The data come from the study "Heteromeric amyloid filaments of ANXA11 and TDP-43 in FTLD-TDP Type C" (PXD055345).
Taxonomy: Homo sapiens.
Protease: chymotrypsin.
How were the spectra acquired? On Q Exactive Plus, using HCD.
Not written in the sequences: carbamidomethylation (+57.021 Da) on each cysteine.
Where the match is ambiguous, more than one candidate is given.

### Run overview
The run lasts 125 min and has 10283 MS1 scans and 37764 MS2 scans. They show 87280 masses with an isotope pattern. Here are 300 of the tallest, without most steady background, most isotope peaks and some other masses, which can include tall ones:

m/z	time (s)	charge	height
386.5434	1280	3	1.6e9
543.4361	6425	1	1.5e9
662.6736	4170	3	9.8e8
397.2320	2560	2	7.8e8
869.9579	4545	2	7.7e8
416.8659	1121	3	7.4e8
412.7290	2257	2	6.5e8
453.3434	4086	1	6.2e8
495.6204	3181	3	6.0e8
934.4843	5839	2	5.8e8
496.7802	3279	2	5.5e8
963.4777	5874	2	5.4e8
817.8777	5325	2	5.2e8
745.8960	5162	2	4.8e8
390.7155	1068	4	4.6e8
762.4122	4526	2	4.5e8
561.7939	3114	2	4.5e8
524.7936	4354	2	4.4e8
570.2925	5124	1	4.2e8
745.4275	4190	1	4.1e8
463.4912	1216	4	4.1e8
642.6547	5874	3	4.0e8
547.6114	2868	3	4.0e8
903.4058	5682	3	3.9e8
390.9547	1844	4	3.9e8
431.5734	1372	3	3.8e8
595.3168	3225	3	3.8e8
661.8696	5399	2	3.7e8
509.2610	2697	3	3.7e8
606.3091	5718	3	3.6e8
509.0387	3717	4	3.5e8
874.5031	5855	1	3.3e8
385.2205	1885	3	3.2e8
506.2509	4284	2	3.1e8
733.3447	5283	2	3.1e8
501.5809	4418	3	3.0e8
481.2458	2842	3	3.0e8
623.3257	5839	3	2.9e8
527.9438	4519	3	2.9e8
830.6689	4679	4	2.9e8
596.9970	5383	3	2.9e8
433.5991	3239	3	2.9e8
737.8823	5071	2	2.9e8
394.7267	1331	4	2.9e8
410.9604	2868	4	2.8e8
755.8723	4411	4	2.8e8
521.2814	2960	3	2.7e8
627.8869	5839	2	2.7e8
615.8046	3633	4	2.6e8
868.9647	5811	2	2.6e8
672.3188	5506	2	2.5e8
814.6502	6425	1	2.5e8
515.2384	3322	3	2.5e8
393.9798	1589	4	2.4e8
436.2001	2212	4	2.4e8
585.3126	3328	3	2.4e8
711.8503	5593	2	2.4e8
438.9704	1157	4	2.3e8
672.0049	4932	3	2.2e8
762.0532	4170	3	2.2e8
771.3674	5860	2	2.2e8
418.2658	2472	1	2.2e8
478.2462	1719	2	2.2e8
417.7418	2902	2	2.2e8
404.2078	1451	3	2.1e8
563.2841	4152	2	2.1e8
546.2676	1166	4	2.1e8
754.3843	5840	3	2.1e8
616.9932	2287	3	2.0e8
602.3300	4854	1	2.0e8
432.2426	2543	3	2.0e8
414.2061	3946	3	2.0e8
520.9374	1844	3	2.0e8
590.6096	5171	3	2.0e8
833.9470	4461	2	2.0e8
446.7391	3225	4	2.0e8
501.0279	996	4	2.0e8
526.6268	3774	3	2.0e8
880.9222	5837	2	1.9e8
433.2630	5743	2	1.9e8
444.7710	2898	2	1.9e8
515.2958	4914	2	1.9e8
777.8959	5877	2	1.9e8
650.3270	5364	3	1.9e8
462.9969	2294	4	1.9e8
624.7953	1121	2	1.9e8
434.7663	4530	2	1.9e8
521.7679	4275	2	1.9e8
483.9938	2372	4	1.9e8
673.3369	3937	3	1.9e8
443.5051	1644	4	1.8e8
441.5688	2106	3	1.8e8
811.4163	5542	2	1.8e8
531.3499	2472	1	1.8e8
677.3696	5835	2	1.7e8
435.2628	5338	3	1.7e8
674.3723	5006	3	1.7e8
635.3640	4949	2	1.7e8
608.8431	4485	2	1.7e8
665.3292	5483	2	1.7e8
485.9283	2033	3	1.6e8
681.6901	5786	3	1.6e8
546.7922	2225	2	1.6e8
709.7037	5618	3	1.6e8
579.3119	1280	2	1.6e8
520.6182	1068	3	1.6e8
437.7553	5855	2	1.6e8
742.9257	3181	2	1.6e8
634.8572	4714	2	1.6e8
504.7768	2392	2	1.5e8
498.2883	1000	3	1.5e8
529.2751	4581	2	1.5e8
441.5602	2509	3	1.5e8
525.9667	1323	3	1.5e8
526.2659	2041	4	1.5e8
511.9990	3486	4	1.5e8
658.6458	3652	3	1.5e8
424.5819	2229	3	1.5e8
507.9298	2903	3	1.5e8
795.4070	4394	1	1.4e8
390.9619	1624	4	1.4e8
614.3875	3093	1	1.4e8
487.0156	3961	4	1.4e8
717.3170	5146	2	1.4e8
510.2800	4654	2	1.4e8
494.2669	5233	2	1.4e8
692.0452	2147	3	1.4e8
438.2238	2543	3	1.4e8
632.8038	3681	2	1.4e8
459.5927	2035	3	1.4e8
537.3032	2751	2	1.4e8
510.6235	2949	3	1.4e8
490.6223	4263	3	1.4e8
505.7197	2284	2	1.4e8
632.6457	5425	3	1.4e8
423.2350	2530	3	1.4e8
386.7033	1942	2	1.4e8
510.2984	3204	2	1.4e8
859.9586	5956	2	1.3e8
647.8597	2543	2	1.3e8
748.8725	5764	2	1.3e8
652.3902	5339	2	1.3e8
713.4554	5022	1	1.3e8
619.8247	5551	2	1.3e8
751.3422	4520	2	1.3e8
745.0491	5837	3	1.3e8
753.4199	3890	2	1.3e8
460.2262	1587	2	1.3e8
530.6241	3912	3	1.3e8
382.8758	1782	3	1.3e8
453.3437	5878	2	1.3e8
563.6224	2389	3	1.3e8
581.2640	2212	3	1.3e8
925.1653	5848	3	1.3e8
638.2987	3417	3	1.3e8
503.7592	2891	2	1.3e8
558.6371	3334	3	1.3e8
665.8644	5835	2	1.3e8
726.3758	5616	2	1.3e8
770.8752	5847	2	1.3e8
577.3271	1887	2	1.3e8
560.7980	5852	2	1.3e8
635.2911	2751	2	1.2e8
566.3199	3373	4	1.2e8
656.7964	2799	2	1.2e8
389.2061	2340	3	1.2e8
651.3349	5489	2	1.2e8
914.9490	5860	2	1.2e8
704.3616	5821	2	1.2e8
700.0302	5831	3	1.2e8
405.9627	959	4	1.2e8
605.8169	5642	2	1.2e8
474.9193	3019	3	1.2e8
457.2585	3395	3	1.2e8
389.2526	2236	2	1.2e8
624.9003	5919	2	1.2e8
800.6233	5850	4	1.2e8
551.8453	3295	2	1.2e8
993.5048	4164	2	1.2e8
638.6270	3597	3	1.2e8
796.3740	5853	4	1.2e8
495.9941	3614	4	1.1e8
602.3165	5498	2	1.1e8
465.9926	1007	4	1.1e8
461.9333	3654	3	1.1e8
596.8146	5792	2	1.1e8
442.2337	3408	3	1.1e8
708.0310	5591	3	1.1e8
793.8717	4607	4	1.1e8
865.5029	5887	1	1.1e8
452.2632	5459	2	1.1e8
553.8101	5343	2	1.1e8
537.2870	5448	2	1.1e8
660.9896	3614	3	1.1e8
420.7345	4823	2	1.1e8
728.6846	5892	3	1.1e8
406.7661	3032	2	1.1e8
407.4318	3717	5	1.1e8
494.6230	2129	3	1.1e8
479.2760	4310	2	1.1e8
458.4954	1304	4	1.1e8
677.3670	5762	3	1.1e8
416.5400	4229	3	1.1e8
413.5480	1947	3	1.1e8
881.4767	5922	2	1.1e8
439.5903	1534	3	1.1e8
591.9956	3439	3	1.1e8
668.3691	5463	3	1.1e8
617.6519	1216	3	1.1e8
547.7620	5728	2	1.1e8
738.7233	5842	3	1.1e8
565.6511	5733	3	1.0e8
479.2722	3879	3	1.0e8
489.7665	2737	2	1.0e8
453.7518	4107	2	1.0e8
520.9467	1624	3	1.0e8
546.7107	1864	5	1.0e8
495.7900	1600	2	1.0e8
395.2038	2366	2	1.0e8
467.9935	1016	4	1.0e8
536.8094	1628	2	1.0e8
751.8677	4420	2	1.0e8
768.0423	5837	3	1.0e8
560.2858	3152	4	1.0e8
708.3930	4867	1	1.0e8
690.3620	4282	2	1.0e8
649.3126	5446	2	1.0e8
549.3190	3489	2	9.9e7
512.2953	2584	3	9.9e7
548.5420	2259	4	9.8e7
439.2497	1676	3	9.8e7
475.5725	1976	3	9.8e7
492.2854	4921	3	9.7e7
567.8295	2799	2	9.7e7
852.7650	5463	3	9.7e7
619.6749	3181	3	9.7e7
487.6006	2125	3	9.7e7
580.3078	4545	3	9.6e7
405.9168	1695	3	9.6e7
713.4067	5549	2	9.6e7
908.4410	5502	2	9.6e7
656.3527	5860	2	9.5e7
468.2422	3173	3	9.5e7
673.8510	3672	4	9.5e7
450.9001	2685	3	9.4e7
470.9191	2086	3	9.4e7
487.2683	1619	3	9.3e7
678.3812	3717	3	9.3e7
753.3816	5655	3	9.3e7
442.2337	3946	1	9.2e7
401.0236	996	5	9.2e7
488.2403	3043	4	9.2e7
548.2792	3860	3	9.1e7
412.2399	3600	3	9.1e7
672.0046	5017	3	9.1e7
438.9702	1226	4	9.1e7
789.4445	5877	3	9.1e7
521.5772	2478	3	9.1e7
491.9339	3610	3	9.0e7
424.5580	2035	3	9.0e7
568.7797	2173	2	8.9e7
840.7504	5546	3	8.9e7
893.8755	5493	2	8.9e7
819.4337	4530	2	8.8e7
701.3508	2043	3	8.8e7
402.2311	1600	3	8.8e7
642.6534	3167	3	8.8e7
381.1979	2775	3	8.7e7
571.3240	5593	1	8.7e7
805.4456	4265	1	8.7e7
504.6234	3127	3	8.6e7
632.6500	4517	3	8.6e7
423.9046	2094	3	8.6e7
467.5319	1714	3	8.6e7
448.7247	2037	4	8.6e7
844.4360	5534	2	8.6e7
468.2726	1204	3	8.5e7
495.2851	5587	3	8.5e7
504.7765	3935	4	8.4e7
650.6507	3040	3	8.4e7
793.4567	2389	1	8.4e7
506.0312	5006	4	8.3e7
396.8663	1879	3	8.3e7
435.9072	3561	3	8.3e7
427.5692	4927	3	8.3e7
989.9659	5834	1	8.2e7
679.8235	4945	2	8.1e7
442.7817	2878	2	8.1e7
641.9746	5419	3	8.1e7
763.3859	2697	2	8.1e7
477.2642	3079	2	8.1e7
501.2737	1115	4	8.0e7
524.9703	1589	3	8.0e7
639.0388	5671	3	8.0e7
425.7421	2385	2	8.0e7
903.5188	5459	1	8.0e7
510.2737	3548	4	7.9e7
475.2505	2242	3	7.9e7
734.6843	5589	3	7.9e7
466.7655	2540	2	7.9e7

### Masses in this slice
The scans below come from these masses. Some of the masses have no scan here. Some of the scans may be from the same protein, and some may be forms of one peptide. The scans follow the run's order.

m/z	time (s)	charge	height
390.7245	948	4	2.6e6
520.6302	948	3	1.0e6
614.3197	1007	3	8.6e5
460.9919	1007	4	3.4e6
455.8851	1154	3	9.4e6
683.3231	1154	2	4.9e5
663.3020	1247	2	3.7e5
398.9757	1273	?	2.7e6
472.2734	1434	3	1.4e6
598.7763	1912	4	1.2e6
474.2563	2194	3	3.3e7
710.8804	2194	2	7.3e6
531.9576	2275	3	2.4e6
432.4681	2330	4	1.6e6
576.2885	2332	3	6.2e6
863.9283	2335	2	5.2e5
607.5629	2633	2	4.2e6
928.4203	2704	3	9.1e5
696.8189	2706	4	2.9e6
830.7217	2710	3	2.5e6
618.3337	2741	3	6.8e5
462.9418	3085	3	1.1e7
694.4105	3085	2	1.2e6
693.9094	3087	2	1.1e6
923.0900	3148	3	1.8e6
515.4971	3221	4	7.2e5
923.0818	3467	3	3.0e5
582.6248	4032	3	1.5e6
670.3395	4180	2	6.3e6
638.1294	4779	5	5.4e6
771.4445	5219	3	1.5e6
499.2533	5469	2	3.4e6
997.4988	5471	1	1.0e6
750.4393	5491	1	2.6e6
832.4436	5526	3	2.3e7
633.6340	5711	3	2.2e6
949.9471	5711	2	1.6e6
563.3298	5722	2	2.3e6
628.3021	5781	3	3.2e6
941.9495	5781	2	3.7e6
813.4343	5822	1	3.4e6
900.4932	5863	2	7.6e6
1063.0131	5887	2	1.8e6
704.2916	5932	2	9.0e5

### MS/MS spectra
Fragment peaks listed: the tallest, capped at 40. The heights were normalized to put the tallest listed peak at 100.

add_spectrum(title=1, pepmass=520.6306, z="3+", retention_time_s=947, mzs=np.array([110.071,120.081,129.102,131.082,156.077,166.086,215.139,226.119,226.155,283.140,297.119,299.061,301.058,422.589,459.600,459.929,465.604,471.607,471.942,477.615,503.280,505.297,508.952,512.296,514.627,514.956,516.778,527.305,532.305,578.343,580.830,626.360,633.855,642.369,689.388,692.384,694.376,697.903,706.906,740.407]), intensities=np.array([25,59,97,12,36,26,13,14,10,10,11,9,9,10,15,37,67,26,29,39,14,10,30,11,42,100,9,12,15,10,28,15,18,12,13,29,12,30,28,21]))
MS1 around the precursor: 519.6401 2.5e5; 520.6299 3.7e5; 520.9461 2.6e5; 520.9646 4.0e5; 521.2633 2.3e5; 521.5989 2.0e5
Sequence: EIRAVGNKNRQKF [very strong, 99%]
From: ATP-dependent RNA helicase A (DHX9, Q08211)
Peak assignments:
120.081 imm F
166.086 y1
215.139 a2
477.615 y12+++
514.627 p-H2O+++
514.956 p-NH3+++
527.305 int(KNRQ)
578.343 y4
626.360 b6
633.855 b11++
689.388 b12-NH3++
692.384 y5
697.903 b12++
740.407 b7

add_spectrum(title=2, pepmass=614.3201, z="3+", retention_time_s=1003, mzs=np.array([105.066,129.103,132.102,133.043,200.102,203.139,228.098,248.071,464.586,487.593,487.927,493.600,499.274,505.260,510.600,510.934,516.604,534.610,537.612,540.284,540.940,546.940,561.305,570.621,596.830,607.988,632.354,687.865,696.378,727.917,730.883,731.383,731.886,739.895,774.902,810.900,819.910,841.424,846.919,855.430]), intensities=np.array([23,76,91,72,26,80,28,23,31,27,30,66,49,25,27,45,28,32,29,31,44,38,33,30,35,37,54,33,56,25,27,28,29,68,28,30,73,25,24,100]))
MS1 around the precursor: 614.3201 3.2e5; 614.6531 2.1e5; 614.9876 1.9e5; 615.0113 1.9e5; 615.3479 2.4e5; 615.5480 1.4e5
Sequence: AREHGSNKKLAAQSCAL [strong, 90%]
From: ATP-dependent RNA helicase A (DHX9, Q08211)
Peak assignments:
132.102 y1
133.043 imm C(cam)
200.102 int(AQ)
203.139 y2
248.071 int(SC)
561.305 b10++
596.830 b11++
632.354 b12++
687.865 b13-NH3++
696.378 b13++
730.883 b14-H2O++
731.383 b14-NH3++
731.886 b14-NH3++ iso1
739.895 b14++
810.900 b15-H2O++
819.910 b15++
846.919 b16-NH3++
855.430 b16++

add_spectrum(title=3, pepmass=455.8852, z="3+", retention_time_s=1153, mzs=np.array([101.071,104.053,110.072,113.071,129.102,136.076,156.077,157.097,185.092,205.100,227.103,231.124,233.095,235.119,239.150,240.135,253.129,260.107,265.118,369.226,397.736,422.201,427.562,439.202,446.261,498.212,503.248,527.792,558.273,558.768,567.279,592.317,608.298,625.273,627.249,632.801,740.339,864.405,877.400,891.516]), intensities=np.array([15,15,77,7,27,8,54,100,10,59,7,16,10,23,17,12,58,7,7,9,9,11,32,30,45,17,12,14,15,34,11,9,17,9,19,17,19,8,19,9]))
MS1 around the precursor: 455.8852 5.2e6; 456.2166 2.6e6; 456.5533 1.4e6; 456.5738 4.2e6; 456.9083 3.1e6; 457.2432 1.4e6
Sequence: TMQKHLEMNPH [very strong, 99%]
From: ATP-dependent RNA helicase A (DHX9, Q08211)
Peak assignments:
101.071 imm Q
104.053 imm M
110.072 imm H
156.077 y1
205.100 a2
233.095 b2
235.119 y2-H2O
253.129 y2
260.107 int(MQ)
422.201 y10+++
439.202 y7++
498.212 y4
503.248 y8++
558.273 y9-H2O++
558.768 y9-NH3++
567.279 y9++
608.298 b5-H2O
627.249 y5
632.801 y10++
740.339 y6
877.400 y7

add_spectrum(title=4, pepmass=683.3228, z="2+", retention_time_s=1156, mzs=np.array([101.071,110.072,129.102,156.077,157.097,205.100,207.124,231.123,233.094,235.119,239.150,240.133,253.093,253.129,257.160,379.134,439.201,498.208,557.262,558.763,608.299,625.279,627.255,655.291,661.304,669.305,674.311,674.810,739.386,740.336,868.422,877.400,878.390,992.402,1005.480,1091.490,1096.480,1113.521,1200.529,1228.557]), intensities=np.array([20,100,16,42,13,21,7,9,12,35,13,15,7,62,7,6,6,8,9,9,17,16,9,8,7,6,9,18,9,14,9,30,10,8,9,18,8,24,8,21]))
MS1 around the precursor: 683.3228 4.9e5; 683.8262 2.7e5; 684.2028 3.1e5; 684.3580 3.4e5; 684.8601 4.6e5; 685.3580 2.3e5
The same neutral mass as scan 3, in a different charge state and at about the same time. Shared peaks include scan 3's b2, y1, y2, y4, y5, y6, y7 and y7++.
Sequence: TMQKHLEMNPH [very strong, 99%]
From: ATP-dependent RNA helicase A (DHX9, Q08211)
Peak assignments:
101.071 imm Q
110.072 imm H
156.077 y1
205.100 a2
233.094 b2
235.119 y2-H2O
253.129 y2
257.160 int(QK)
439.201 y7++
498.208 y4
557.262 b9++
558.763 y9-NH3++
608.299 b5-H2O
627.255 y5
674.311 p-H2O++
674.810 p-NH3++
739.386 b6
740.336 y6
868.422 b7
877.400 y7
1005.480 y8
1096.480 b9-NH3
1113.521 b9

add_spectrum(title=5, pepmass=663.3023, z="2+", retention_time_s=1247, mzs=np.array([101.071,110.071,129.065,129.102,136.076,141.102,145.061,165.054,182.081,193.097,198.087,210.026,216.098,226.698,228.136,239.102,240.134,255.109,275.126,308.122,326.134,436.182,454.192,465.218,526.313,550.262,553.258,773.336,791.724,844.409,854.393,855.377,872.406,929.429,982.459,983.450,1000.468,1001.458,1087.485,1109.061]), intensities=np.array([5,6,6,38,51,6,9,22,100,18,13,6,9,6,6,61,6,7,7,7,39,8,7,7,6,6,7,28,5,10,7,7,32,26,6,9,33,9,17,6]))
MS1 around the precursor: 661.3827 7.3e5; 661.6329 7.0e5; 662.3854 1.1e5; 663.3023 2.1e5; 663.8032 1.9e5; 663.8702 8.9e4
Sequence: KAENNSEVGASGY [very strong, 99%]
From: ATP-dependent RNA helicase A (DHX9, Q08211)
Peak assignments:
101.071 int(GA-CO)
129.065 int(GA)
136.076 imm Y
145.061 int(SG)
182.081 y1
198.087 int(GAS-H2O)
216.098 int(GAS)
239.102 y2
308.122 y3-H2O
326.134 y3
436.182 y5-H2O
454.192 y5
465.218 b9++
553.258 y6
773.336 b7
844.409 a8
854.393 b8-H2O
855.377 b8-NH3
872.406 b8
929.429 b9
982.459 b10-H2O
983.450 b10-NH3
1000.468 b10
1087.485 b11

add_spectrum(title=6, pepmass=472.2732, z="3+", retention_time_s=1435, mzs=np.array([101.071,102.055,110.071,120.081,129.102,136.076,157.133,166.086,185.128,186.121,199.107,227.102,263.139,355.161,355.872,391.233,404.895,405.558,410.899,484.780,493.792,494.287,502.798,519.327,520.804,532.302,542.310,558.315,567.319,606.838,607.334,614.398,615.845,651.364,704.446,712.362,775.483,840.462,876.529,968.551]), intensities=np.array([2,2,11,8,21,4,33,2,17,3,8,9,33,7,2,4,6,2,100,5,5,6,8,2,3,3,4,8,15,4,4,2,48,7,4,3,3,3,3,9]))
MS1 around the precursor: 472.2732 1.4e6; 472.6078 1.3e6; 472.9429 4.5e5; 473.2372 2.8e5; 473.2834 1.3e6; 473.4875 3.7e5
Sequence: LAPEQTAGKKKPF [very strong, 99%]
From: Aminopeptidase B (RNPEP, Q9H4A4)
Peak assignments:
101.071 imm Q
102.055 imm E
120.081 imm F
157.133 a2
166.086 y1
185.128 b2
199.107 int(PE-CO)
227.102 int(PE)
263.139 y2
355.161 int(PEQ)
391.233 y3
410.899 y11+++
493.792 y9-H2O++
494.287 y9-NH3++
502.798 y9++
519.327 y4
558.315 y10-H2O++
567.319 y10++
606.838 y11-H2O++
607.334 y11-NH3++
615.845 y11++
651.364 y12++
704.446 y6
775.483 y7
876.529 y8

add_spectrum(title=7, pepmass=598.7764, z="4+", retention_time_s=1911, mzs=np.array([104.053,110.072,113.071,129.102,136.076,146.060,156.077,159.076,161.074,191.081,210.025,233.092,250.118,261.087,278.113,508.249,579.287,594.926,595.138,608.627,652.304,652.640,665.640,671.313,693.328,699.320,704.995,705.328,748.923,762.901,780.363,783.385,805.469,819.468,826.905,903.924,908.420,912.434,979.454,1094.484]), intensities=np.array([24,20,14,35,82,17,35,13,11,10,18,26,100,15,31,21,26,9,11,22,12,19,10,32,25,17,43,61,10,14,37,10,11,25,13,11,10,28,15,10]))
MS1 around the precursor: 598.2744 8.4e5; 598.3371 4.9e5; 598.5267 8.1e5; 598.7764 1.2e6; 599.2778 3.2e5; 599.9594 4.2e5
Sequence: NYTGMGNSTNKKDAQSNAARDF picked at isotope +2 [very strong, 99%]
From: ATP-dependent RNA helicase A (DHX9, Q08211)
Peak assignments:
104.053 imm M
136.076 imm Y
159.076 int(TG)
250.118 a2
261.087 b2-NH3
278.113 b2
508.249 y4
579.287 y5
608.627 y17+++
652.304 y18+++
652.640 y18+++ iso1
671.313 y19+++
693.328 y6
704.995 y20+++
705.328 y20+++ iso1
780.363 y7
783.385 y14++
826.905 y15++
903.924 y17-NH3++
908.420 y8
912.434 y17++
979.454 y9
1094.484 y10

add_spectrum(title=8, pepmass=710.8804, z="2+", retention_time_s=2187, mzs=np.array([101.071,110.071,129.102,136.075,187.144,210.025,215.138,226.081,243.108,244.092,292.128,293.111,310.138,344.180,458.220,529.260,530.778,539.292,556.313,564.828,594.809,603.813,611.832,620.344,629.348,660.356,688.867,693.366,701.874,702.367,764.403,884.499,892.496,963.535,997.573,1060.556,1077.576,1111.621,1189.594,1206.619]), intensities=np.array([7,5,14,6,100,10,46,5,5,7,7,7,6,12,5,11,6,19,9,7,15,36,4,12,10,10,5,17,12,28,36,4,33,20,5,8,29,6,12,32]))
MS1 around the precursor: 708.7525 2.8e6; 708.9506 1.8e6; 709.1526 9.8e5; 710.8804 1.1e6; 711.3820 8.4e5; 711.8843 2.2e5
Sequence: TLENAKARLNQY [very strong, 99%]
From: ATP-dependent RNA helicase A (DHX9, Q08211)
Peak assignments:
101.071 imm Q
136.075 imm Y
187.144 a2
215.138 b2
226.081 int(EN-H2O)
243.108 int(NQ)
244.092 int(EN)
292.128 y2-H2O
293.111 y2-NH3
310.138 y2
344.180 b3
458.220 b4
529.260 b5
530.778 y9-NH3++
539.292 y9++
556.313 b10++
594.809 y10-H2O++
603.813 y10++
611.832 b11-NH3++
620.344 b11++
660.356 y11++
693.366 y5
701.874 p-H2O++
702.367 p-NH3++
764.403 y6
884.499 b8
892.496 y7
963.535 y8
997.573 b9
1060.556 y9-NH3
1077.576 y9
1111.621 b10
1189.594 y10-NH3
1206.619 y10

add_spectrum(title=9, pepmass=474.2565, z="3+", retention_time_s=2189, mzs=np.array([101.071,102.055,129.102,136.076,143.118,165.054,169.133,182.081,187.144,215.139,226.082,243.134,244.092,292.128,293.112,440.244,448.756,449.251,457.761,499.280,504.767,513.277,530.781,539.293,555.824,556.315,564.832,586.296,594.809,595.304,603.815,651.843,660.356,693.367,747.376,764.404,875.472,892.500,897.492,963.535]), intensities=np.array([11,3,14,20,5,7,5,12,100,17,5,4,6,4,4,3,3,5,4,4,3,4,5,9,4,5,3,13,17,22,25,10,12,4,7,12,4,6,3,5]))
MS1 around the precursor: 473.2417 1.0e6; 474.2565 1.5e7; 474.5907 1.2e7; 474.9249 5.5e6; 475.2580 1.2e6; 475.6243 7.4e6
The same neutral mass as scan 8, in a different charge state and at about the same time. The peaks in common include scan 8's b10++, y5, y6, y7, y8, y9++, y10++ and y11++.
Sequence: TLENAKARLNQY [very strong, 99%]
From: ATP-dependent RNA helicase A (DHX9, Q08211)
Peak assignments:
101.071 imm Q
102.055 imm E
136.076 imm Y
182.081 y1
187.144 a2
215.139 b2
226.082 int(EN-H2O)
243.134 int(LE)
244.092 int(EN)
292.128 y2-H2O
293.112 y2-NH3
530.781 y9-NH3++
539.293 y9++
556.315 b10++
594.809 y10-H2O++
595.304 y10-NH3++
603.815 y10++
651.843 y11-NH3++
660.356 y11++
693.367 y5
747.376 y6-NH3
764.404 y6
875.472 y7-NH3
892.500 y7
963.535 y8

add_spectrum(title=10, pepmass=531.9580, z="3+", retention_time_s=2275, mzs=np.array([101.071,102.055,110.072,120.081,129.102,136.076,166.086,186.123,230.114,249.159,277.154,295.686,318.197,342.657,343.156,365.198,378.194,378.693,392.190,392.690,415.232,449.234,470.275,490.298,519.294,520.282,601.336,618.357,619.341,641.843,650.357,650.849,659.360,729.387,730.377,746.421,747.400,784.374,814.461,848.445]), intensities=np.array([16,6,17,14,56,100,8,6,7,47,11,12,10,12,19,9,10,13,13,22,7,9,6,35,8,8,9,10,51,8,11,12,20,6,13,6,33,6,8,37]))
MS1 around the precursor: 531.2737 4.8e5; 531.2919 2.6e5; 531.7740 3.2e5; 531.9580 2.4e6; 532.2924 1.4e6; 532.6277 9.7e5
Sequence: YLKNVQTQETRTL [very strong, 99%]
From: Receptor-type tyrosine-protein phosphatase-like N (PTPRN, Q16849)
Peak assignments:
101.071 imm Q
102.055 imm E
136.076 imm Y
186.123 y3-H2O++
230.114 int(QT)
249.159 a2
277.154 b2
365.198 b6-NH3++
415.232 b7-H2O++
470.275 int(KNVQ)
490.298 y4
519.294 b4
601.336 b5-NH3
618.357 b5
619.341 y5
650.357 y11-H2O++
650.849 y11-NH3++
659.360 y11++
729.387 b6-NH3
730.377 y6-NH3
746.421 b6
747.400 y6
848.445 y7

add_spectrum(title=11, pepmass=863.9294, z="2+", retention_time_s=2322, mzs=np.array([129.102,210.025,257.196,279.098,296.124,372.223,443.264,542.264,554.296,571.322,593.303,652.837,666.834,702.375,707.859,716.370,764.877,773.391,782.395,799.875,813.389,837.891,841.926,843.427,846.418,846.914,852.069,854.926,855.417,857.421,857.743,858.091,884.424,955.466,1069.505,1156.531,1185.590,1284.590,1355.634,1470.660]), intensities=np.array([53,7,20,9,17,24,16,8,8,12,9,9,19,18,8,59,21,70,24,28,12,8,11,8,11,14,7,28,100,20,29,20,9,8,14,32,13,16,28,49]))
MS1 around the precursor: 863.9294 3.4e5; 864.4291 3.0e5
Sequence: KKDAQSNAARDFVNY [very strong, 99%]
From: ATP-dependent RNA helicase A (DHX9, Q08211)
Peak assignments:
257.196 b2
279.098 y2-NH3
296.124 y2
372.223 b3
443.264 b4
542.264 y4
554.296 b5-NH3
571.322 b5
593.303 b11++
666.834 b12++
707.859 b13-NH3++
716.370 b13++
764.877 b14-NH3++
773.391 b14++
799.875 y14++
813.389 y6
843.427 b8
854.926 p-H2O++
855.417 p-NH3++
884.424 y7
955.466 y8
1069.505 y9
1156.531 y10
1185.590 b11
1284.590 y11
1355.634 y12
1470.660 y13

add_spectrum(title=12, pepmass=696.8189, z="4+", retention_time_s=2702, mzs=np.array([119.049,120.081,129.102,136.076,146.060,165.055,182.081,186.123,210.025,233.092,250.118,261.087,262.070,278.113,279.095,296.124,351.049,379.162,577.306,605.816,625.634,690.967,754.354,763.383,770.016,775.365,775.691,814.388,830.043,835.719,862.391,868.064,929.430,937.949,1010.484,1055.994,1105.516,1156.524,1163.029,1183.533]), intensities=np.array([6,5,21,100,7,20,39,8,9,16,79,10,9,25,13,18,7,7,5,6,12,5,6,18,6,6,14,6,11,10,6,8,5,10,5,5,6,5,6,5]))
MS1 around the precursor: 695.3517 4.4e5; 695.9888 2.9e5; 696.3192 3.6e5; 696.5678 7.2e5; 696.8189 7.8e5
Sequence: NYTGM[+15.9949]GNSTNKKDAQSNAARDFVNY picked at isotope +2 [weak, 60%]
From: ATP-dependent RNA helicase A (DHX9, Q08211), if the peptide is right
Peak assignments:
120.081 imm F
136.076 imm Y
182.081 y1
250.118 a2
261.087 b2-NH3
278.113 b2
279.095 y2-NH3
296.124 y2
379.162 b3
835.719 y23+++

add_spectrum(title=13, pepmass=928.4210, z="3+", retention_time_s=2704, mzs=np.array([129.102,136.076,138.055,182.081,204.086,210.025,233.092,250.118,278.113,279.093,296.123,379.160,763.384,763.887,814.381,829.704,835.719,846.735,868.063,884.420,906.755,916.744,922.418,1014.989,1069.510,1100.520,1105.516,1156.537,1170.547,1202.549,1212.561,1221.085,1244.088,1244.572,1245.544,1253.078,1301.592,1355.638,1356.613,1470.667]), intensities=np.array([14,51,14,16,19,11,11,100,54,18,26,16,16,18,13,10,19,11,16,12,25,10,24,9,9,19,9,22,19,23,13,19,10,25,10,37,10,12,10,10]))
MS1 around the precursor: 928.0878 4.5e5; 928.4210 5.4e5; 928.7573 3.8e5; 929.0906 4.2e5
Sequence: NYTGM[+15.9949]GNSTNKKDAQSNAARDFVNY picked at isotope +1 [strong, 90%]
From: ATP-dependent RNA helicase A (DHX9, Q08211)
Peak assignments:
136.076 imm Y
182.081 y1
250.118 a2
278.113 b2
279.093 y2-NH3
296.123 y2
379.160 b3
835.719 y23+++
884.420 y7
906.755 p-CH4SO+++
922.418 p-NH3+++
1014.989 y18++
1069.510 y9
1100.520 y20++
1156.537 y10
1170.547 y22-CH4SO++
1202.549 y22++
1244.572 y23-NH3++
1253.078 y23++
1355.638 y12
1470.667 y13

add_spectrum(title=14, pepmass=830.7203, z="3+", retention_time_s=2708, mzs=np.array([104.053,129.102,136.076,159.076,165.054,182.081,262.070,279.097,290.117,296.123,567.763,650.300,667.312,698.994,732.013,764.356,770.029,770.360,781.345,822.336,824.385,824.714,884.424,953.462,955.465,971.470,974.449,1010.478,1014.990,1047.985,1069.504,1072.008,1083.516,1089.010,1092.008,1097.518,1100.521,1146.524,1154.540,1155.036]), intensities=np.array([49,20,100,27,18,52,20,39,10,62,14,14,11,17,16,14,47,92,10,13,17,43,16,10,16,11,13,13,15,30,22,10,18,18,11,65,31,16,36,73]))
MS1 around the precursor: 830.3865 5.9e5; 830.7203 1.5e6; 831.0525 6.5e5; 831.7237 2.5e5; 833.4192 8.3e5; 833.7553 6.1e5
Sequence: TGMGNSTNKKDAQSNAARDFVNY picked at isotope +1 [very strong, 99%]
From: ATP-dependent RNA helicase A (DHX9, Q08211)
Peak assignments:
104.053 imm M
136.076 imm Y
159.076 b2
182.081 y1
279.097 y2-NH3
290.117 b3
296.123 y2
567.763 b11++
667.312 b13++
824.385 p-H2O+++
824.714 p-NH3+++
884.424 y7
955.465 y8
971.470 y17++
974.449 b19++
1014.990 y18++
1047.985 b20++
1069.504 y9
1072.008 y19++
1089.010 b21-NH3++
1092.008 y20-NH3++
1097.518 b21++
1100.521 y20++
1154.540 b22++
1155.036 b22++ iso1

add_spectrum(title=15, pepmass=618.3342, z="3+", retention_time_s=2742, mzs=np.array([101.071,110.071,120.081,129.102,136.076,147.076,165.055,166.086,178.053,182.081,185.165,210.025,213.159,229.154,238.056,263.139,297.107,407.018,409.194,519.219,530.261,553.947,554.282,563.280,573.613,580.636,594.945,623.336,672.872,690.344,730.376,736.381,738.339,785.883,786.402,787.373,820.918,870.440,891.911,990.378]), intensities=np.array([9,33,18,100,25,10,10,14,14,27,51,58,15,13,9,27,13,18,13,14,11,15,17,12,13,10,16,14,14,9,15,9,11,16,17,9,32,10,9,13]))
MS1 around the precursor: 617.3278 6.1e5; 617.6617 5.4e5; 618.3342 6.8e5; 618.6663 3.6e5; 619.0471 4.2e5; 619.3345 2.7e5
Sequence: LVGNKCDLTTKKVVDY [strong, 90%]
From: Ras-related protein Rab-1A (RAB1A, P62820)
Peak assignments:
136.076 imm Y
182.081 y1
185.165 a2
213.159 b2
297.107 y2
580.636 y15+++
623.336 y5
787.373 b7
820.918 y14++
870.440 y15++

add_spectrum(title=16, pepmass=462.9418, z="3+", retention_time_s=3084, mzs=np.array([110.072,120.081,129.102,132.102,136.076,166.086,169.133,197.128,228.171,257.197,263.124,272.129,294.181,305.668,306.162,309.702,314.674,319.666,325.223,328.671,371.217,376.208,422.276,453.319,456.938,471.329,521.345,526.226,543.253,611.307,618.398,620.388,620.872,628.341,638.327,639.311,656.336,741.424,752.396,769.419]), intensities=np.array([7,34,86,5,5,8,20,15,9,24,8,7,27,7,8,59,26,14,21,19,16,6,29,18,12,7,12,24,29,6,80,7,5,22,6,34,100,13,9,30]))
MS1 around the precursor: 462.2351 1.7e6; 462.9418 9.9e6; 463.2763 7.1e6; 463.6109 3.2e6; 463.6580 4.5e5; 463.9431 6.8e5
Sequence: QERELLPVKKF [very strong, 99%]
From: ATP-dependent RNA helicase A (DHX9, Q08211)
Peak assignments:
120.081 imm F
166.086 y1
169.133 int(PV-CO)
197.128 int(PV)
228.171 int(VK)
257.197 int(KK)
263.124 b4-H2O++
272.129 b4++
294.181 y2
309.702 y5++
319.666 b5-H2O++
325.223 int(PVK)
328.671 b5++
376.208 b6-H2O++
422.276 y3
453.319 int(PVKK)
456.938 p-H2O+++
521.345 y4
526.226 b4-NH3
543.253 b4
618.398 y5
620.872 y10-H2O++
628.341 a5
638.327 b5-H2O
639.311 b5-NH3
656.336 b5
741.424 a6
752.396 b6-NH3
769.419 b6

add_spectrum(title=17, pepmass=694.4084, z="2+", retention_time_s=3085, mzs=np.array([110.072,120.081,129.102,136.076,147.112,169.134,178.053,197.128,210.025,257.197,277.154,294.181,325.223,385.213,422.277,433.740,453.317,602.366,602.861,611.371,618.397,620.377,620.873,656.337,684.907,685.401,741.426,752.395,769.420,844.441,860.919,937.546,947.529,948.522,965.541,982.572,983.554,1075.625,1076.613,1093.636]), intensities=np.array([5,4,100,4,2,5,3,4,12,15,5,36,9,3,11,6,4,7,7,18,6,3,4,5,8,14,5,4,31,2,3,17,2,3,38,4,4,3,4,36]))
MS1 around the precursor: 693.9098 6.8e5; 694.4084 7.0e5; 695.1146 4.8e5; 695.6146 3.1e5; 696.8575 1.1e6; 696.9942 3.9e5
Sequence: QERELLPVKKF picked at isotope +1 [very strong, 99%]
From: ATP-dependent RNA helicase A (DHX9, Q08211)
Peak assignments:
120.081 imm F
169.134 int(PV-CO)
197.128 int(PV)
257.197 int(KK)
277.154 y2-NH3
294.181 y2
325.223 int(PVK)
385.213 b6++
422.277 y3
433.740 b7++
453.317 int(PVKK)
602.366 b10-H2O++
602.861 b10-NH3++
611.371 b10++
618.397 y5
620.873 y10-H2O++
656.337 b5
684.907 p-H2O++
685.401 p-NH3++
741.426 a6
752.395 b6-NH3
769.420 b6
937.546 a8
947.529 b8-H2O
948.522 b8-NH3
965.541 b8
1075.625 b9-H2O
1076.613 b9-NH3
1093.636 b9

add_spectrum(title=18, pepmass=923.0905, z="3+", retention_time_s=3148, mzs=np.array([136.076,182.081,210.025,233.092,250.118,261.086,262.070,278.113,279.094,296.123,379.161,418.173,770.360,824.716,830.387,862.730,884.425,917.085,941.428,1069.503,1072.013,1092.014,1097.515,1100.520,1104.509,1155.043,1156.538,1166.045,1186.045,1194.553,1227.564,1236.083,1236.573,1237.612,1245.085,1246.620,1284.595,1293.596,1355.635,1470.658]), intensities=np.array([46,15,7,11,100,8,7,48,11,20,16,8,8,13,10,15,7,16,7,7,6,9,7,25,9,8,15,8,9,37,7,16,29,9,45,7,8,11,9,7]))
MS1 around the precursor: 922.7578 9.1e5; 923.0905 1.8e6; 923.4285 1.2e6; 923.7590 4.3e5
Sequence: NYTGMGNSTNKKDAQSNAARDFVNY picked at isotope +1 [very strong, 99%]
From: ATP-dependent RNA helicase A (DHX9, Q08211)
Peak assignments:
136.076 imm Y
182.081 y1
250.118 a2
261.086 b2-NH3
278.113 b2
279.094 y2-NH3
296.123 y2
379.161 b3
418.173 b4-H2O
830.387 y23+++
884.425 y7
917.085 p-NH3+++
1069.503 y9
1072.013 y19++
1092.014 y20-NH3++
1100.520 y20++
1156.538 y10
1166.045 y21++
1186.045 y22-NH3++
1194.553 y22++
1227.564 b23-NH3++
1236.573 y23-NH3++
1245.085 y23++
1284.595 y11
1355.635 y12
1470.658 y13

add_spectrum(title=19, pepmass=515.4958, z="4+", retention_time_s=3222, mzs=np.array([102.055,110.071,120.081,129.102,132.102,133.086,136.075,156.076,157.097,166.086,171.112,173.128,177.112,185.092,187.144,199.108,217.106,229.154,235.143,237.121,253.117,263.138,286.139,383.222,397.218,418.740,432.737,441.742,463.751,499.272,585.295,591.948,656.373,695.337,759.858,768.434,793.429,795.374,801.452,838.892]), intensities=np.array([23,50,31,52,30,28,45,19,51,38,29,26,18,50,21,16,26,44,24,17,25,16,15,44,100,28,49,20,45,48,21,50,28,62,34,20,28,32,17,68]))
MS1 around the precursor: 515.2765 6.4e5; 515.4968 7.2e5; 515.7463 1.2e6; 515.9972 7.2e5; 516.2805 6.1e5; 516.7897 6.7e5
Sequence: SPTPSAEGYQDVRDRMIH [very strong, 99%]
From: Actin-binding LIM protein 1 (ABLIM1, O14639)
Peak assignments:
102.055 imm E
110.071 imm H
136.075 imm Y
156.076 y1
157.097 a2
185.092 b2
286.139 b3
463.751 y7++
585.295 y9++
591.948 y15+++
695.337 y11++
759.858 y12++
795.374 y13++
838.892 y14++

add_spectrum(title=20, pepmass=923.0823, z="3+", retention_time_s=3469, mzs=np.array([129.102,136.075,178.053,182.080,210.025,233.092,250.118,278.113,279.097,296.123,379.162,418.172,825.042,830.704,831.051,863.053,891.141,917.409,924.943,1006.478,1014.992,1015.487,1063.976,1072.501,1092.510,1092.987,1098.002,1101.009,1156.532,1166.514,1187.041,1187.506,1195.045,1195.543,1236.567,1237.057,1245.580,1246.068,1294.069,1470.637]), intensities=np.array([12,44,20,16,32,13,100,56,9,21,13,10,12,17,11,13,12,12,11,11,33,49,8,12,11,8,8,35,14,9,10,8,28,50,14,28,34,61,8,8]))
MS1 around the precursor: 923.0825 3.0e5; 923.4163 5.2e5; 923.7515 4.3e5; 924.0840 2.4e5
Compared with scan 11, this peptide measures about 1040.38 Da heavier. Shared peaks include scan 11's y2, y10 and y13. Moved by the same mass, divided by the ion's charge: scan 11's b12++ to 1187.041 (b22++ here), b13++ to 1236.567 (b23++ here).
Sequence: NYTGMGN[+0.9840]STNKKDAQSNAARDFVNY [moderate, 65%] or NYTGMGNSTN[+0.9840]KKDAQSNAARDFVNY [very weak, 20%]
From: ATP-dependent RNA helicase A (DHX9, Q08211)
Peak assignments (first sequence):
136.075 imm Y
182.080 y1
250.118 a2
278.113 b2
279.097 y2-NH3
296.123 y2
379.162 b3
418.172 b4-H2O
917.409 p-NH3+++
1006.478 y18-NH3++
1014.992 y18++
1015.487 y18++ iso1
1063.976 y19-NH3++
1072.501 y19++
1092.510 y20-NH3++
1101.009 y20++
1156.532 y10
1166.514 y21++
1187.041 b22++
1195.045 y22++
1195.543 y22++ iso1
1236.567 b23++
1237.057 y23-NH3++
1245.580 y23++
1470.637 y13

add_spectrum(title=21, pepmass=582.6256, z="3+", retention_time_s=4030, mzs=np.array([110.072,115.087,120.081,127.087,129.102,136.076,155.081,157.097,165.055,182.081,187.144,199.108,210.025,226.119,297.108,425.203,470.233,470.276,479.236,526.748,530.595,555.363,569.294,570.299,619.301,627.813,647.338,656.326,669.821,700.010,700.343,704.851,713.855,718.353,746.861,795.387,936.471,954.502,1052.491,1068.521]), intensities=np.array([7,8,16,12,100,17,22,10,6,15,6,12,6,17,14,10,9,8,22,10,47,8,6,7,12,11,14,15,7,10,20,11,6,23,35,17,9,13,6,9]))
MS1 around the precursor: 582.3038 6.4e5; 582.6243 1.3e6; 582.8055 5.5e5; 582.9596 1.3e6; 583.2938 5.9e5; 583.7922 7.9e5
Sequence: GVPGPTWDRGANLKDY [very strong, 99%]
From: ATP-dependent RNA helicase A (DHX9, Q08211)
Peak assignments:
127.087 int(PG-CO)
129.102 a2
136.076 imm Y
155.081 int(PG)
157.097 b2
182.081 y1
199.108 int(PT)
297.108 y2
425.203 y3
530.595 y14+++
619.301 y10++
669.821 y11++
718.353 y12++
746.861 y13++
795.387 y14++

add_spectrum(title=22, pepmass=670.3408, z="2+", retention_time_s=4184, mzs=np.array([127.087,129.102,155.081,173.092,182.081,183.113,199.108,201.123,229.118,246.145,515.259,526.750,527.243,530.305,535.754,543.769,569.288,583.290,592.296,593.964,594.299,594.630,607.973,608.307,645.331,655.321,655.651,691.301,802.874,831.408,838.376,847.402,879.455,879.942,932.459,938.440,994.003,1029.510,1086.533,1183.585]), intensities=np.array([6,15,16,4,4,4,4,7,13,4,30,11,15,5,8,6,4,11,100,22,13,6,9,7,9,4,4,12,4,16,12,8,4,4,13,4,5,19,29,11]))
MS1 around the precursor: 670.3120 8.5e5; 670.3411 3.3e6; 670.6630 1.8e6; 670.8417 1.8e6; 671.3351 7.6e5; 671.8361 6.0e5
Relative to scan 21, this peptide measures about 406.19 Da lighter. Shifted by that mass, divided by the ion's charge: scan 21's y12++ to 515.259 (y9++ here), y13++ to 543.769 (y10++ here), y14++ to 592.296 (y11++ here).
Sequence: GVPGPTWDRGANL [very strong, 99%]
From: ATP-dependent RNA helicase A (DHX9, Q08211)
Peak assignments:
127.087 int(PG-CO)
129.102 a2
155.081 int(PG)
199.108 int(PT)
229.118 y2-NH3
246.145 y2
515.259 y9++
530.305 y5
543.769 y10++
583.290 y11-H2O++
592.296 y11++
645.331 y6
831.408 y7
932.459 y8
1029.510 y9
1086.533 y10
1183.585 y11

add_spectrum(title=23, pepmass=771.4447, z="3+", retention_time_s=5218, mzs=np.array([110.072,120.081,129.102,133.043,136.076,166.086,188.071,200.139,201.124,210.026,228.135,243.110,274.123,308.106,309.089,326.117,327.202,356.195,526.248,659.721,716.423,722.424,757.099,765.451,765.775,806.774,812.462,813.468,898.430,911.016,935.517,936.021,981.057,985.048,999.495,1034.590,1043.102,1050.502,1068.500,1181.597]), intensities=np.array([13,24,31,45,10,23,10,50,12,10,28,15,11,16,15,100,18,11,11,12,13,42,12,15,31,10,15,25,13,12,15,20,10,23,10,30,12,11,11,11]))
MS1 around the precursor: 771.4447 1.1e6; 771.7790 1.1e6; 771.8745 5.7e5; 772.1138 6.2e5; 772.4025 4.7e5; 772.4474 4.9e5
Sequence: NIVVTQPRRISAVSVAERVAF [weak, 60%]
From: ATP-dependent RNA helicase A (DHX9, Q08211), if the peptide is right
Peak assignments:
120.081 imm F
166.086 y1
200.139 a2
228.135 b2
327.202 b3
765.775 p-NH3+++
911.016 b17++
935.517 y17-NH3++
936.021 y17-NH3++ iso1
985.048 y18-NH3++
1034.590 y19-NH3++
1043.102 y19++

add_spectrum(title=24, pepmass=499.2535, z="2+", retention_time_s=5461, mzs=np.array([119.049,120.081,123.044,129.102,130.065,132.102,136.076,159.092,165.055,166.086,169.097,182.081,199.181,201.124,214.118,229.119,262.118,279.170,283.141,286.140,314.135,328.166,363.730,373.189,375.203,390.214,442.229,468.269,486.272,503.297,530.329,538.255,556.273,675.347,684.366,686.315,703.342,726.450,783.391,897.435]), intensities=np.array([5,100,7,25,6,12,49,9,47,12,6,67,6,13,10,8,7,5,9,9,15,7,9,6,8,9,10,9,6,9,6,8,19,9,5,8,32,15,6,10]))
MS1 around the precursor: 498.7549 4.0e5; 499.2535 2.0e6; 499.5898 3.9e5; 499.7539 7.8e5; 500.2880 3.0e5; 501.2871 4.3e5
Sequence: [+42.0106]-GDVKNFLY [very strong, 99%]
From: ATP-dependent RNA helicase A (DHX9, Q08211)
Peak assignments:
120.081 imm F
136.076 imm Y
182.081 y1
262.118 int(NF)
286.140 a3
314.135 b3
375.203 int(NFL)
390.214 int(KNF)
442.229 b4
503.297 int(KNFL)
556.273 b5
675.347 a6
684.366 y5
686.315 b6-NH3
703.342 b6

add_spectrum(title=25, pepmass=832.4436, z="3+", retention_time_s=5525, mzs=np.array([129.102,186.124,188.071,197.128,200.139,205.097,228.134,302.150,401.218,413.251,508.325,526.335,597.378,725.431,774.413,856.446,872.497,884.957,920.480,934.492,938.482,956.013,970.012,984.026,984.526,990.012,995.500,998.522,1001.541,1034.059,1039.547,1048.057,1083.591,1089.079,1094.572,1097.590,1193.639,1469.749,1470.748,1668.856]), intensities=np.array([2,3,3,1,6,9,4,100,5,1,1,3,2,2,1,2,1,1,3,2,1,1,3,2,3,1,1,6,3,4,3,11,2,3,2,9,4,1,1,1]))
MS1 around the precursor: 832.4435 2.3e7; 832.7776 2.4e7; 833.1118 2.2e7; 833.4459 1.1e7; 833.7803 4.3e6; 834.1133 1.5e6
Sequence: NIGKLAQFEPSQRQNQVGVVPW [very strong, 99%]
From: ATP-dependent RNA helicase A (DHX9, Q08211)
Peak assignments:
186.124 int(GK)
197.128 int(VP)
200.139 a2
205.097 y1
228.134 b2
302.150 y2
401.218 y3
413.251 b4
508.325 b5-H2O
526.335 b5
597.378 b6
725.431 b7
856.446 b15++
872.497 b8
920.480 b16++
970.012 b17++
990.012 b18-NH3++
998.522 b18++
1001.541 b9
1039.547 b19-NH3++
1048.057 b19++
1089.079 b20-NH3++
1097.590 b20++

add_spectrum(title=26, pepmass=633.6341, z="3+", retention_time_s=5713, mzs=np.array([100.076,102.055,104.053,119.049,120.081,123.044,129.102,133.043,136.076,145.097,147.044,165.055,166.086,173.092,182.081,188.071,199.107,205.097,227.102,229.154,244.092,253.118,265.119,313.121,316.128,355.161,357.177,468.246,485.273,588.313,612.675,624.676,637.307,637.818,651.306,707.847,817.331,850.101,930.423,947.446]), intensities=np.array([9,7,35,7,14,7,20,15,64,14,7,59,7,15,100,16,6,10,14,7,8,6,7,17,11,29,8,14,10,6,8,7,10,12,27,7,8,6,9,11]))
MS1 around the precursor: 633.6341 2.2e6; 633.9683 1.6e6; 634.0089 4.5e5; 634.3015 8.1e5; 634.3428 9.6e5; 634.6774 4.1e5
Sequence: ATPEQISM[+15.9949]DLKNELMY [weak, 60%]
From: ATP-dependent RNA helicase A (DHX9, Q08211), if the peptide is right
Peak assignments:
102.055 imm E
104.053 imm M
136.076 imm Y
145.097 a2
173.092 b2
182.081 y1
313.121 y2
355.161 int(PEQ)
357.177 int(NEL)
468.246 int(PEQI)
485.273 int(LKNE)

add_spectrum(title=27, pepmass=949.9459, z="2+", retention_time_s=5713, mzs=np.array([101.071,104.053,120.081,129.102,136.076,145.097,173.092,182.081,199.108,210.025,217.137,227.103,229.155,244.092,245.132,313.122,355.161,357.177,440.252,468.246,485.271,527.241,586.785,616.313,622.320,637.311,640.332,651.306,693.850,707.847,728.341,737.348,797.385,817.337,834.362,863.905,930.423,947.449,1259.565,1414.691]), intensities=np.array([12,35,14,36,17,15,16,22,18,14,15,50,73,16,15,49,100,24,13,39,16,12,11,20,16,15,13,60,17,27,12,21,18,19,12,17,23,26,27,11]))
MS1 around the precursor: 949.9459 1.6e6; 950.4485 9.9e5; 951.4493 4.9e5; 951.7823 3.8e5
Sequence: ATPEQISM[+15.9949]DLKNELMY [strong, 90%]
From: ATP-dependent RNA helicase A (DHX9, Q08211)
Peak assignments:
101.071 imm Q
104.053 imm M
136.076 imm Y
145.097 a2
173.092 b2
182.081 y1
313.122 y2
355.161 int(PEQ)
357.177 int(NEL)
468.246 int(PEQI)
485.271 int(LKNE)
527.241 b5
622.320 b6-H2O
640.332 b6
728.341 b13-H2O++
737.348 b13++
797.385 y6
863.905 y14++
1259.565 y10

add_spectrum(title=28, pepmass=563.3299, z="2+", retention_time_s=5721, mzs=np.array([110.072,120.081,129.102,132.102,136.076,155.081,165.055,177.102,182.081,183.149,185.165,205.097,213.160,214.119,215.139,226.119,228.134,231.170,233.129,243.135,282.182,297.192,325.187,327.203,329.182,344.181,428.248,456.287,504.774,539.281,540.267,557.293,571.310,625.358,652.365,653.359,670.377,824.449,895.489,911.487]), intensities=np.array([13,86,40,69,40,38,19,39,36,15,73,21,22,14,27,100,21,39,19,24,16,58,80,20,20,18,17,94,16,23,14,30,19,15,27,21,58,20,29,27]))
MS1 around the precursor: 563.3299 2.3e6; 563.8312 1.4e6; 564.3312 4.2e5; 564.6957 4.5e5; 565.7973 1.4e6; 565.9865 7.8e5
Sequence: IETLNVPGAVL [very strong, 99%]
From: ATP-dependent RNA helicase A (DHX9, Q08211)
Peak assignments:
132.102 y1
213.160 y2-H2O
215.139 a2
226.119 int(PGA)
228.134 int(GAV)
231.170 y2
243.135 b2
325.187 int(VPGA)
327.203 int(LNV)
329.182 int(TLN)
344.181 b3
428.248 int(TLNV)
456.287 y5
571.310 b5
652.365 b6-H2O
670.377 b6
824.449 b8
895.489 b9

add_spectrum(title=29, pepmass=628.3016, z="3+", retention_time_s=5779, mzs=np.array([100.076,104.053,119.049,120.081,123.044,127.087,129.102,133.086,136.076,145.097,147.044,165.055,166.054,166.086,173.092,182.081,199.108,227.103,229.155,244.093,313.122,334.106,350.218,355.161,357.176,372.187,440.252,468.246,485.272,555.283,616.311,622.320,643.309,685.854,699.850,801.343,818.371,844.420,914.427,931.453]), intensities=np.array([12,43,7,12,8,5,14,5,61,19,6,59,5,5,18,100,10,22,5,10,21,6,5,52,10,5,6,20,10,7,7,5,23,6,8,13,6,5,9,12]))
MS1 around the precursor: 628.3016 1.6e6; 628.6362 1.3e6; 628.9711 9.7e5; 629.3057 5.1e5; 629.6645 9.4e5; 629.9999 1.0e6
Compared with scan 27, the neutral mass is about 15.99 Da lighter. Recurring here: that scan's b2, y1 and y2.
Sequence: ATPEQISMDLKNELMY [weak, 60%]
From: ATP-dependent RNA helicase A (DHX9, Q08211), if the peptide is right
Peak assignments:
104.053 imm M
136.076 imm Y
145.097 a2
173.092 b2
182.081 y1
199.108 int(TP)
227.103 int(PE)
244.093 int(NE)
313.122 y2
334.106 int(SMD)
355.161 int(PEQ)
357.176 int(NEL)
372.187 int(KNE)
468.246 int(PEQI)
485.272 int(LKNE)
622.320 b6-H2O

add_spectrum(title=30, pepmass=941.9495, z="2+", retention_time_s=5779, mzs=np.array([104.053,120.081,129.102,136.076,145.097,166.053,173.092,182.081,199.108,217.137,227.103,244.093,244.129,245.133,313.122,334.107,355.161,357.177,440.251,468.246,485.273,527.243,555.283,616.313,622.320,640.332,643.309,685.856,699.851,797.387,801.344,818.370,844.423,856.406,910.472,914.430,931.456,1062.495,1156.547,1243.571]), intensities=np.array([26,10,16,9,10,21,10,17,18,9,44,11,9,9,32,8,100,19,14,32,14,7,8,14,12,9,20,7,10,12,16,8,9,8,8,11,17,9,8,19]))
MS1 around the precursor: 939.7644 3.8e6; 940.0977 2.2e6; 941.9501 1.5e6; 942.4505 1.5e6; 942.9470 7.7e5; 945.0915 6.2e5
Relative to scan 27, the neutral mass is about 15.99 Da lighter. Shared peaks include scan 27's b2, b5, b6, y1, y2 and y6. Shifted by that mass: that scan's y10 to 1243.571.
Sequence: ATPEQISMDLKNELMY [very strong, 99%]
From: ATP-dependent RNA helicase A (DHX9, Q08211)
Peak assignments:
104.053 imm M
136.076 imm Y
145.097 a2
173.092 b2
182.081 y1
313.122 y2
334.107 int(SMD)
355.161 int(PEQ)
357.177 int(NEL)
468.246 int(PEQI)
485.273 int(LKNE)
527.243 b5
622.320 b6-H2O
640.332 b6
797.387 y6
910.472 y7
1156.547 y9
1243.571 y10

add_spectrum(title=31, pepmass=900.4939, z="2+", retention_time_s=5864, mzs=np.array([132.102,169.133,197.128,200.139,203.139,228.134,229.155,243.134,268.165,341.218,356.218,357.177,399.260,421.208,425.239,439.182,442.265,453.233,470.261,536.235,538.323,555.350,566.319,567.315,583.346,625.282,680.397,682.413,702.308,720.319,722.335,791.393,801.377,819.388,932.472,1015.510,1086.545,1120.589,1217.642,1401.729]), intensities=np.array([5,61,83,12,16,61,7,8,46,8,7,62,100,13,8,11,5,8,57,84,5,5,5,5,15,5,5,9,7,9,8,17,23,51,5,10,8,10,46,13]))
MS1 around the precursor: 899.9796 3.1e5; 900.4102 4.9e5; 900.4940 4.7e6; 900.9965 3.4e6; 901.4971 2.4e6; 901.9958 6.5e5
Sequence: NLEILPPPEDPSVPVAL [very strong, 99%]
From: ATP-dependent RNA helicase A (DHX9, Q08211)
Peak assignments:
132.102 y1
169.133 int(VP-CO)
197.128 int(VP)
200.139 a2
203.139 y2
228.134 b2
243.134 int(LE)
268.165 int(PVA)
356.218 int(LEI)
357.177 b3
399.260 y4
421.208 int(PPPE)
439.182 int(PPED)
442.265 a4
453.233 b4-NH3
470.261 b4
536.235 int(PPPED)
555.350 a5
566.319 b5-NH3
583.346 b5
625.282 int(PEDPSV)
680.397 b6
682.413 y7
1120.589 y11
1217.642 y12
1401.729 b13

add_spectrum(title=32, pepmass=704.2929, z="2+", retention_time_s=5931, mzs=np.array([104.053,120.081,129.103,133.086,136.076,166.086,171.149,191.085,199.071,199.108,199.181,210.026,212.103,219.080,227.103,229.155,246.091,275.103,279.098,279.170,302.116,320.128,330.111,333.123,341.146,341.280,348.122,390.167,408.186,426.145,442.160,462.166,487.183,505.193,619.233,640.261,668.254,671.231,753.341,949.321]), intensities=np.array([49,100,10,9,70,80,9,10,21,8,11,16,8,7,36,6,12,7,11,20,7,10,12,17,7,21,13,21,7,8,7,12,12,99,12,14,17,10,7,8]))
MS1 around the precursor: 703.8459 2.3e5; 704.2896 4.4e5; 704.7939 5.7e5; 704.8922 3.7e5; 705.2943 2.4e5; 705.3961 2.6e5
Sequence: [+42.0106]-SSMNPEYDYLF [strong, 90%]
From: Ras-related protein Rab-1A (RAB1A, P62820)
Peak assignments:
104.053 imm M
120.081 imm F
136.076 imm Y
166.086 y1
191.085 int(SM-CO)
199.071 b2-H2O
199.108 int(PE-CO)
212.103 int(NP)
219.080 int(SM)
227.103 int(PE)
246.091 int(MN)
279.098 int(YD)
279.170 y2
320.128 a3
330.111 b3-H2O
333.123 int(SMN)
341.146 int(NPE)
348.122 b3
390.167 int(PEY)
442.160 int(YDY)
462.166 b4
505.193 int(PEYD)
668.254 int(PEYDY)
671.231 b6-NH3
949.321 b8-NH3

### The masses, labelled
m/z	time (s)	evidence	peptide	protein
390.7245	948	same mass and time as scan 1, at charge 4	EIRAVGNKNRQKF	DHX9
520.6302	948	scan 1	EIRAVGNKNRQKF	DHX9
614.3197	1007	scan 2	AREHGSNKKLAAQSCAL	DHX9
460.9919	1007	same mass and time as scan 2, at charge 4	AREHGSNKKLAAQSCAL	DHX9
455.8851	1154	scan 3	TMQKHLEMNPH	DHX9
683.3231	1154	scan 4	TMQKHLEMNPH	DHX9
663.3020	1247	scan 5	KAENNSEVGASGY	DHX9
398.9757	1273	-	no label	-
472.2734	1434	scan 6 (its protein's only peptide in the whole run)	LAPEQTAGKKKPF	RNPEP (rests on one peptide)
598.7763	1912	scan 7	NYTGMGNSTNKKDAQSNAARDF picked at isotope +2	DHX9
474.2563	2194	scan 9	TLENAKARLNQY	DHX9
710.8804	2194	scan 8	TLENAKARLNQY	DHX9
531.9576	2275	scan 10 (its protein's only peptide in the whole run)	YLKNVQTQETRTL	PTPRN (rests on one peptide)
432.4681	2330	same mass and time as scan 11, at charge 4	KKDAQSNAARDFVNY	DHX9
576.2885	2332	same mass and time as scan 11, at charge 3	KKDAQSNAARDFVNY	DHX9
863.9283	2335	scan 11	KKDAQSNAARDFVNY	DHX9
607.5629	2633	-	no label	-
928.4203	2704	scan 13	NYTGM[+15.9949]GNSTNKKDAQSNAARDFVNY picked at isotope +1	DHX9
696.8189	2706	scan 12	NYTGM[+15.9949]GNSTNKKDAQSNAARDFVNY picked at isotope +2 (uncertain)	DHX9, if the peptide is right
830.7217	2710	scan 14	TGMGNSTNKKDAQSNAARDFVNY picked at isotope +1	DHX9
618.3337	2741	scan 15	LVGNKCDLTTKKVVDY	RAB1A
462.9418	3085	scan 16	QERELLPVKKF	DHX9
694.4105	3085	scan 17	QERELLPVKKF picked at isotope +1	DHX9
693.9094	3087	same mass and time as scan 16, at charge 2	QERELLPVKKF	DHX9
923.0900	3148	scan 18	NYTGMGNSTNKKDAQSNAARDFVNY picked at isotope +1	DHX9
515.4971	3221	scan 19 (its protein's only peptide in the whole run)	SPTPSAEGYQDVRDRMIH	ABLIM1 (rests on one peptide)
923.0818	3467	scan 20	NYTGMGN[+0.9840]STNKKDAQSNAARDFVNY (site uncertain)	DHX9
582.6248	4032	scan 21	GVPGPTWDRGANLKDY	DHX9
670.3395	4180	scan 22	GVPGPTWDRGANL	DHX9
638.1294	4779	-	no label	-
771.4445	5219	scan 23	NIVVTQPRRISAVSVAERVAF (uncertain)	DHX9, if the peptide is right
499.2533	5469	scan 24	[+42.0106]-GDVKNFLY	DHX9
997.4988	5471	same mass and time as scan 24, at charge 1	[+42.0106]-GDVKNFLY	DHX9
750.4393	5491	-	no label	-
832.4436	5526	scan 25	NIGKLAQFEPSQRQNQVGVVPW	DHX9
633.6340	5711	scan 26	ATPEQISM[+15.9949]DLKNELMY (uncertain)	DHX9, if the peptide is right
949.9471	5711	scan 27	ATPEQISM[+15.9949]DLKNELMY	DHX9
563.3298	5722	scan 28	IETLNVPGAVL	DHX9
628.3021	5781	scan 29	ATPEQISMDLKNELMY (uncertain)	DHX9, if the peptide is right
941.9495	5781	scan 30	ATPEQISMDLKNELMY	DHX9
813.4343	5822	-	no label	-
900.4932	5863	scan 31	NLEILPPPEDPSVPVAL	DHX9
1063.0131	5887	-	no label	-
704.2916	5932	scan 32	[+42.0106]-SSMNPEYDYLF	RAB1A

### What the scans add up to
- Scans 1, 2, 3, 4, 5, 7, 8, 9, 11, 13, 14, 16, 17, 18, 20, 21, 22, 24, 25, 27, 28, 30 and 31: 17 peptides of ATP-dependent RNA helicase A (DHX9, Q08211). These scans cover residues 2-9, 22-34, 44-68, 120-148, 177-188, 228-244, 294-332, 355-370, 383-393, 644-654 and 665-675 of its 1270 residues. Scans 12, 23, 26 and 29 may belong here too.
- Scans 15 and 32: 2 peptides of Ras-related protein Rab-1A (RAB1A, P62820). These scans cover residues 2-12 and 121-136 of its 205 residues.